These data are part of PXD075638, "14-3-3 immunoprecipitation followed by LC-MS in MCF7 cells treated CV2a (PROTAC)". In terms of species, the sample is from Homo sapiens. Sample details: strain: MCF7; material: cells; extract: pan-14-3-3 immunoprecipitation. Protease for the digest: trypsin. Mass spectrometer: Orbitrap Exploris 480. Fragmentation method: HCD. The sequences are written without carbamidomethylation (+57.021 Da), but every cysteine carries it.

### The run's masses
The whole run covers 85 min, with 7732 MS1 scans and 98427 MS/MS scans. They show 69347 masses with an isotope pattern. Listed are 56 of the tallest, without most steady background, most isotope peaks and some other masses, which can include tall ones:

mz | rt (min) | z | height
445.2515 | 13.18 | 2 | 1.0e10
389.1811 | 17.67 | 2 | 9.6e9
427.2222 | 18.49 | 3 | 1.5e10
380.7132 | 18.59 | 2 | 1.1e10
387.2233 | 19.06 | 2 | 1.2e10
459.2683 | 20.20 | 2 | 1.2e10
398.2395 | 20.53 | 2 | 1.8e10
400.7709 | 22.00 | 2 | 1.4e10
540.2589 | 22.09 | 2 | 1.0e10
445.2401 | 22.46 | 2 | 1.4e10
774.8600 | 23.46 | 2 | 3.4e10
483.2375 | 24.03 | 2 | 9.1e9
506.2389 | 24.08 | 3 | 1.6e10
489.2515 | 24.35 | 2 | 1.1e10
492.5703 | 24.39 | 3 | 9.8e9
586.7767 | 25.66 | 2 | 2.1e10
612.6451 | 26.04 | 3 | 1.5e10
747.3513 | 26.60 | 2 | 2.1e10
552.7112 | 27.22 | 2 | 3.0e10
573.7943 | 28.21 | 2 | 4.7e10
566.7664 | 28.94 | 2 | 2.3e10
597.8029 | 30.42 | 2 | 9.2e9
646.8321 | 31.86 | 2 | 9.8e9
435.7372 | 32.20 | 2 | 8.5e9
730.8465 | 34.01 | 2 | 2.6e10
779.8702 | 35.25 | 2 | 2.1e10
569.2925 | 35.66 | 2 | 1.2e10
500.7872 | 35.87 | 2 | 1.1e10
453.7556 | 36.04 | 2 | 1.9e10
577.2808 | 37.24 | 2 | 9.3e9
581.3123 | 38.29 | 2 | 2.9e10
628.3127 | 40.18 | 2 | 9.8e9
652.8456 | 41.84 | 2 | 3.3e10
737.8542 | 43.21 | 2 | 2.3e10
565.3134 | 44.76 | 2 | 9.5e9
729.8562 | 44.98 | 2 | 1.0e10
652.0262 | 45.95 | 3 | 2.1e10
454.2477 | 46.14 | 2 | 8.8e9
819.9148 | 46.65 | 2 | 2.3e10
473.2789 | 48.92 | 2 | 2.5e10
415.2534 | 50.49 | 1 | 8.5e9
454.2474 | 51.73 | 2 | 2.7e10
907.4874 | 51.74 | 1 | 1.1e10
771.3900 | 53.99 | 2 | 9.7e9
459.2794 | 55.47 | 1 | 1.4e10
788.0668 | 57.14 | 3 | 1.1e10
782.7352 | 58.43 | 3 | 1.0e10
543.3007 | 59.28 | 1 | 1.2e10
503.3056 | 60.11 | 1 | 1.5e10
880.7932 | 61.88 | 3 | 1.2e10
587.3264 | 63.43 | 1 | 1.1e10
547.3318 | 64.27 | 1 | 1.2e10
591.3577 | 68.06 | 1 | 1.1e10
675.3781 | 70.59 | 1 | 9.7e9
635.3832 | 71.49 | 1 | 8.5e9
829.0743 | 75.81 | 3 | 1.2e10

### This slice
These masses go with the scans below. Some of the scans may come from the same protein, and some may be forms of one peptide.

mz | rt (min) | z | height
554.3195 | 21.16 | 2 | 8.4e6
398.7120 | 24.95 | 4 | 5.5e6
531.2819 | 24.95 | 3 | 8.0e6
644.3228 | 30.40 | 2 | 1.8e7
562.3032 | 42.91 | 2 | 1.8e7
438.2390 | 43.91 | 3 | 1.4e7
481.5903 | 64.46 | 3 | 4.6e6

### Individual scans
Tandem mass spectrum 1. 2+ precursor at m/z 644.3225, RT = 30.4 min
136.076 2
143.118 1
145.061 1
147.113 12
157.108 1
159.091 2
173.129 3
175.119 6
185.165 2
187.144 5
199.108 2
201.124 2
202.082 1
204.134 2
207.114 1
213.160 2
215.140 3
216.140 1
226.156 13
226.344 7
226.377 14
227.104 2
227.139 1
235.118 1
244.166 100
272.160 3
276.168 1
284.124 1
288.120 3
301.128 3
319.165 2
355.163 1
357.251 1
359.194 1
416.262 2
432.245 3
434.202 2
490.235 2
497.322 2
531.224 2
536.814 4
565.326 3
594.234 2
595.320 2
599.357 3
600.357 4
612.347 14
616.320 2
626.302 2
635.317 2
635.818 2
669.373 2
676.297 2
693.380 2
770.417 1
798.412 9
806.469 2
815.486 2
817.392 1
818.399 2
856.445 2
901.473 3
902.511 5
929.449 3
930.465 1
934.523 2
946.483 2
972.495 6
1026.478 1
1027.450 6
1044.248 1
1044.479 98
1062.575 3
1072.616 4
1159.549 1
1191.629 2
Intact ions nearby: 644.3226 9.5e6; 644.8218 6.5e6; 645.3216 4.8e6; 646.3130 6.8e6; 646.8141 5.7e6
Fragment ions: y1 = 147.113, y2-H2O = 226.156, y2-NH3 = 227.139, y2 = 244.166, y3 = 359.194, y4 = 490.235, b5 = 497.322, b6-NH3 = 595.320, b6 = 612.347, p-H2O^2 = 635.317, p-NH3^2 = 635.818, b7 = 669.373, y6 = 676.297, a8 = 770.417, b8 = 798.412, b9 = 929.449, b10-H2O = 1026.478, b10-NH3 = 1027.450, b10 = 1044.479
Peptide matches:
1) RGGILDGEMDPK, 99%

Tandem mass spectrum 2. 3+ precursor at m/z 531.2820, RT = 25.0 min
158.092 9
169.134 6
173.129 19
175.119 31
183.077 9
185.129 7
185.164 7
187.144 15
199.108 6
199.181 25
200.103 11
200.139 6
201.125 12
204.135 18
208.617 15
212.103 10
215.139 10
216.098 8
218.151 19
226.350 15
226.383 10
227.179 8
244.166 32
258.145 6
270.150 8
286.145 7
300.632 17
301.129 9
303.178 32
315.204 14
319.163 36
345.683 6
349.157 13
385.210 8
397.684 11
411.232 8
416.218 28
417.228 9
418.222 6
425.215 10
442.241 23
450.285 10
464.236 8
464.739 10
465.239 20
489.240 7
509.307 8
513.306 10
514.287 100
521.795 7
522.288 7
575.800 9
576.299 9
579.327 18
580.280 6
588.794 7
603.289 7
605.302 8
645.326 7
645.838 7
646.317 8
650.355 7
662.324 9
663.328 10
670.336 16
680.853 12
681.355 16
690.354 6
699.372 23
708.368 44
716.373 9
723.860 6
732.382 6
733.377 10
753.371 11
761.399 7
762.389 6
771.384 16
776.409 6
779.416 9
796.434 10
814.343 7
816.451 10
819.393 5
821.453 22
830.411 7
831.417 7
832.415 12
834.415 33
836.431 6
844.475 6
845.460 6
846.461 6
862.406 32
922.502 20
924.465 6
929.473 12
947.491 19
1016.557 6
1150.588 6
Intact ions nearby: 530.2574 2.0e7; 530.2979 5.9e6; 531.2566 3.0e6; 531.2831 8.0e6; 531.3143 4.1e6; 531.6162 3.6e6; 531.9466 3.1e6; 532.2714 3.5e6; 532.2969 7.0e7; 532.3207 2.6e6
Fragment ions: b5^2 = 270.150, y5-H2O^2 = 345.683, y6^2 = 411.232, b4-NH3 = 425.215, b4 = 442.241, y3 = 450.285, y9^2 = 575.800, y9^2 M+1 = 576.299, y4 = 579.327, b11^2 = 645.326, b6 = 670.336, y5-H2O = 690.354, y5 = 708.368, y12-NH3^2 = 723.860, y12^2 = 732.382, b7-H2O = 753.371, b7 = 771.384, y6 = 821.453, y7 = 922.502, y9 = 1150.588
Peptide matches:
1) KQNAPMTLEEFRK, 99%

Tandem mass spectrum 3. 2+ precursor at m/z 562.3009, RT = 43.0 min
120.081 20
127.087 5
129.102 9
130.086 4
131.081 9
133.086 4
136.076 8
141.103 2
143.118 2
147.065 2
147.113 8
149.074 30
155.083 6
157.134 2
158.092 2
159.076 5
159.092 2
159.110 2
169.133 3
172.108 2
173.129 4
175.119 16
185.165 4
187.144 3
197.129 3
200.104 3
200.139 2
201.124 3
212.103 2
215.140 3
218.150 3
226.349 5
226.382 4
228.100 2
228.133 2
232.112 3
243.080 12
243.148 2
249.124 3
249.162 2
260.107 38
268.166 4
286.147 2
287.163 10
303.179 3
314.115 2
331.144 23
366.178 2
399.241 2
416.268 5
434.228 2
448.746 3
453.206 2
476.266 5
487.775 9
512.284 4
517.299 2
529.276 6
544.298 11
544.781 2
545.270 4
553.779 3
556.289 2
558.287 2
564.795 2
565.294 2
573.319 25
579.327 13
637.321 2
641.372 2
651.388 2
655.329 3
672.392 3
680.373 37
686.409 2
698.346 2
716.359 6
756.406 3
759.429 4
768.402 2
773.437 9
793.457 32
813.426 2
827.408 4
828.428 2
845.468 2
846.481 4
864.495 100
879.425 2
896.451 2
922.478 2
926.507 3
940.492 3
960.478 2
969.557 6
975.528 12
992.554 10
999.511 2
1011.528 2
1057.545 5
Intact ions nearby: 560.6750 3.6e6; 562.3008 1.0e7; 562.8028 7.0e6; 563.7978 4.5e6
Fragment ions: Y immonium = 136.076, y1-NH3 = 158.092, internal-QA-CO = 172.108, y1 = 175.119, internal-LT-CO = 187.144, internal-LT-H2O = 197.129, internal-QA = 200.104, internal-LT = 215.140, a2 = 232.112, b2-NH3 = 243.080, b2 = 260.107, y2 = 303.179, b3-NH3 = 314.115, b3 = 331.144, y8-H2O^2 = 487.775, b5 = 545.270, y4 = 579.327, y5 = 680.373, y6 = 793.457, y7-H2O = 846.481, y7 = 864.495, y8-NH3 = 975.528, y8 = 992.554
Peptide matches:
1) MQALTYLQR, 99%
Likely also present: SASVNKEPVSLPGIMR, charge 3, m/z 562.31; its peaks: b2 = 159.076, y4 = 476.266, y5 = 573.319, b7 = 716.359, y7 = 773.437, y9 = 969.557, b10 = 999.511

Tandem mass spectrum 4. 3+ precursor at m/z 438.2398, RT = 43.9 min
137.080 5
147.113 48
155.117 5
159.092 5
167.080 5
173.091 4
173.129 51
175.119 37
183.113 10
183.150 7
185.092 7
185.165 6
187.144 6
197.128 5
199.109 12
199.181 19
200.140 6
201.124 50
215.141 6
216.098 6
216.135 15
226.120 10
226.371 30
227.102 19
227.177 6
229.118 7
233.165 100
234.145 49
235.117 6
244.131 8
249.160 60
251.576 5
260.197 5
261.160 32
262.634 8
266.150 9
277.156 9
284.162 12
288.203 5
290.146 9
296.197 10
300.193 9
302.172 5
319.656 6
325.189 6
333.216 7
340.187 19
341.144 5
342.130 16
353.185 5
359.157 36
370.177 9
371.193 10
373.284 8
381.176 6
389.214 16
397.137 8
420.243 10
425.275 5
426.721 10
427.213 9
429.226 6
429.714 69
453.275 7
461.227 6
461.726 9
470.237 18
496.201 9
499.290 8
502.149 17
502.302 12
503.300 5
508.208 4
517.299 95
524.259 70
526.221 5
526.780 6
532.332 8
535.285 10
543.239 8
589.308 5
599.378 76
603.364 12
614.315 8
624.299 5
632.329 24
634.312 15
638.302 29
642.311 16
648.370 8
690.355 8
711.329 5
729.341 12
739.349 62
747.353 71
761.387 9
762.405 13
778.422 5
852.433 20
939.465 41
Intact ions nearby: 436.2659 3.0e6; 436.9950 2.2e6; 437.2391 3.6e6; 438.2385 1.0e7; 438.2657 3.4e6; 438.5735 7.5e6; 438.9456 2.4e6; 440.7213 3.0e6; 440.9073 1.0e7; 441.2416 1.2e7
Fragment ions: y1 = 175.119, a2 = 233.165, b2 = 261.160, y4^2 = 262.634, internal-SLT-H2O = 284.162, y2 = 290.146, internal-SLT = 302.172, y5^2 = 319.656, y6^2 = 370.177, y10^3 = 389.214, y7^2 = 426.721, y8-H2O^2 = 461.227, y8-NH3^2 = 461.726, y8^2 = 470.237, y4 = 524.259, y9^2 = 526.780, y5 = 638.302, y6 = 739.349, y7 = 852.433, y8 = 939.465
Peptide matches:
1) FLISLTNPHDR, 99%

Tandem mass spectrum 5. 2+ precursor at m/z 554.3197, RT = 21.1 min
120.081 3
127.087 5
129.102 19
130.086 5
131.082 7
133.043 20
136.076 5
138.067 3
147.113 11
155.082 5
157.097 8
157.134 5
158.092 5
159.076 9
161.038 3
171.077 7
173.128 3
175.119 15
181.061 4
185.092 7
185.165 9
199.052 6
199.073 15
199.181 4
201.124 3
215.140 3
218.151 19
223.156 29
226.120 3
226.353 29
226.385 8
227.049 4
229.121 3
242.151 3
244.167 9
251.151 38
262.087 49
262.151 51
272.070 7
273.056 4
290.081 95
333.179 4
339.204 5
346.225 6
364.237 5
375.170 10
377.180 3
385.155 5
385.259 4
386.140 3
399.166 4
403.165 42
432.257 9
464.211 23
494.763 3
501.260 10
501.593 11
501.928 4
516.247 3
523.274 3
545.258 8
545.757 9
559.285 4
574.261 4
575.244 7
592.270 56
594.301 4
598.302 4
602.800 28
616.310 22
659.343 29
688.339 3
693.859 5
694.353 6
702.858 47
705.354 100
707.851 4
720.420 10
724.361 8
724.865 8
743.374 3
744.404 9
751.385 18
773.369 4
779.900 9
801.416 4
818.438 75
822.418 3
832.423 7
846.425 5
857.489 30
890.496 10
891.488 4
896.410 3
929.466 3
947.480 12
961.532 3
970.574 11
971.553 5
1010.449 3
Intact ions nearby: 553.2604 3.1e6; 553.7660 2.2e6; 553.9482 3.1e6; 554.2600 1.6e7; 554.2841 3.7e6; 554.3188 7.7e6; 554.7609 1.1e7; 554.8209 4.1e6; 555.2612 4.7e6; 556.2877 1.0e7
Fragment ions: y1-H2O = 129.102, y1-NH3 = 130.086, y1 = 147.113, y2-NH3 = 201.124, y2 = 218.151, a2 = 223.156, b2 = 251.151, y3 = 333.179, b3-H2O = 346.225, b3 = 364.237, y5-H2O = 598.302, y5 = 616.310, y6 = 744.404, y7 = 857.489, b7 = 890.496, b8 = 961.532, y8 = 970.574
Peptide matches:
1) HLLKPWDAK, 99%
Likely also present: CEILQSDSR, charge 2, m/z 554.26; its peaks: y1 = 175.119, y2 = 262.151, b2 = 290.081, y3 = 377.180, b3 = 403.165, y4 = 464.211, b4 = 516.247, y5 = 592.270, y6 = 705.354, y7 = 818.438, y8 = 947.480

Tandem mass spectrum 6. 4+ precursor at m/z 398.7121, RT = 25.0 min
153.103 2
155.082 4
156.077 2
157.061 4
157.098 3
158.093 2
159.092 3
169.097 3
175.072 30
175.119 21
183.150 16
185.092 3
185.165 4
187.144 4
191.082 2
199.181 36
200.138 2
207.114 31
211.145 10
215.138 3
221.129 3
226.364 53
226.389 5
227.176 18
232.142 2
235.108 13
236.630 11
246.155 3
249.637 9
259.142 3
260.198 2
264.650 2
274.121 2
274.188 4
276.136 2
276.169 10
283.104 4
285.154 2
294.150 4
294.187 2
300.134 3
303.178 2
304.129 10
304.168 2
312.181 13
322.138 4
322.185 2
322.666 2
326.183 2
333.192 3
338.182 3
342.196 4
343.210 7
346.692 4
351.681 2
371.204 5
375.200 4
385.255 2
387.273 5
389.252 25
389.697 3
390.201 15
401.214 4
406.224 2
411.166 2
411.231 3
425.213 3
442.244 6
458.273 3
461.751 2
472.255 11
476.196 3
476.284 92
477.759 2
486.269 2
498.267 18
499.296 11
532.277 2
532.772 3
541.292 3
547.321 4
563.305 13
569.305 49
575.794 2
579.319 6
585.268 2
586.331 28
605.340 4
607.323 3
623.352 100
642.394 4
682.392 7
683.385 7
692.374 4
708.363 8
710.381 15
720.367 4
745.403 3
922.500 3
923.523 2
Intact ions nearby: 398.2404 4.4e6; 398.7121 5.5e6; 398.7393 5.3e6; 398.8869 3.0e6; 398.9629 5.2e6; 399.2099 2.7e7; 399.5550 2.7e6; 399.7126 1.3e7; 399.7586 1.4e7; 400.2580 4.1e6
Same neutral mass as scan 2, in a different charge state and at about the same time. The peaks in common include scan 2's b4, y4, y5, y6^2, y7 and y9^2.
Fragment ions: a3 = 343.210, b3 = 371.204, y6^2 = 411.231, b4-NH3 = 425.213, b4 = 442.244, y7^2 = 461.751, y9^2 = 575.794, y4 = 579.319, y5 = 708.363, y7 = 922.500
Peptide matches:
1) KQNAPMTLEEFRK, 90%
Likely also present: IIAPPER, charge 2, m/z 398.24; its peaks: y1 = 175.119, b2 = 227.176, y3 = 401.214, y4 = 498.267, y5 = 569.305, y6 = 682.392

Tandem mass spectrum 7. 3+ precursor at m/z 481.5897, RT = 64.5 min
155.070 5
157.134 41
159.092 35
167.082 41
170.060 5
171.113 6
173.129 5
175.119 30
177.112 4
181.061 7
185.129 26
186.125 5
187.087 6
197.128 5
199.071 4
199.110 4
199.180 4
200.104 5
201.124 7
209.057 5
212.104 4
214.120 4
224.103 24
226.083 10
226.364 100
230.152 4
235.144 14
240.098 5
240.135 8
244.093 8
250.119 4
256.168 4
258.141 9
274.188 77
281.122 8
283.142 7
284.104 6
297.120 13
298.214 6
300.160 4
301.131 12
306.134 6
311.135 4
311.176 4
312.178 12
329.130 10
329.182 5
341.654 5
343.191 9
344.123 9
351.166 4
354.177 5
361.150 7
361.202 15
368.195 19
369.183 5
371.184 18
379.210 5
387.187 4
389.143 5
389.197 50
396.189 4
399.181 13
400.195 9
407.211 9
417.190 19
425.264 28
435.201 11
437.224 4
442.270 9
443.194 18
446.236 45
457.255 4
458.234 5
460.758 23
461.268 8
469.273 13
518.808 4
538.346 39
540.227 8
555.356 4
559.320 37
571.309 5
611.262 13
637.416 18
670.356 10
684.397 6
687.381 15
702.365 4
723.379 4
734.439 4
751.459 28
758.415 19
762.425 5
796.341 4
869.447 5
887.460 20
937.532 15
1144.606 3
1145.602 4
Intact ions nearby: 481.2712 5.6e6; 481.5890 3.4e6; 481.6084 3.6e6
Fragment ions: W immonium = 159.092, y1 = 175.119, b2-H2O = 226.083, b2 = 244.093, y2 = 312.178, b3-H2O = 389.143, y3 = 425.264, y7-NH3^2 = 460.758, y7^2 = 469.273, y8^2 = 518.808, y4 = 538.346, y5 = 637.416, y6-NH3 = 734.439, y6 = 751.459, y7 = 937.532
Peptide matches:
1) ENYVWNVLLHR, 99%

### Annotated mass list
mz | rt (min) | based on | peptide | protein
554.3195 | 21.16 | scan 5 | HLLKPWDAK | CRTC2
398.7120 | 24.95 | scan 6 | KQNAPMTLEEFRK | GBF1
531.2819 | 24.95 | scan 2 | KQNAPMTLEEFRK | GBF1
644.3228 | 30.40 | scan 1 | RGGILDGEMDPK | CRTC2
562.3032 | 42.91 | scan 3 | MQALTYLQR | GBF1
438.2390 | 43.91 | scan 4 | FLISLTNPHDR | GBF1
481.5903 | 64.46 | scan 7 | ENYVWNVLLHR | GBF1

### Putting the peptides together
- Scans 1 and 5: 2 peptides of CREB-regulated transcription coactivator 2 (CRTC2, Q53ET0). These scans cover residues 201-212 and 225-233 of its 693 residues.
- Scans 2, 3, 4, 6 and 7: 4 peptides of Golgi-specific brefeldin A-resistance guanine nucleotide exchange factor 1 (GBF1, Q92538). These scans cover residues 411-421, 845-857, 897-907 and 1563-1571 of its 1860 residues.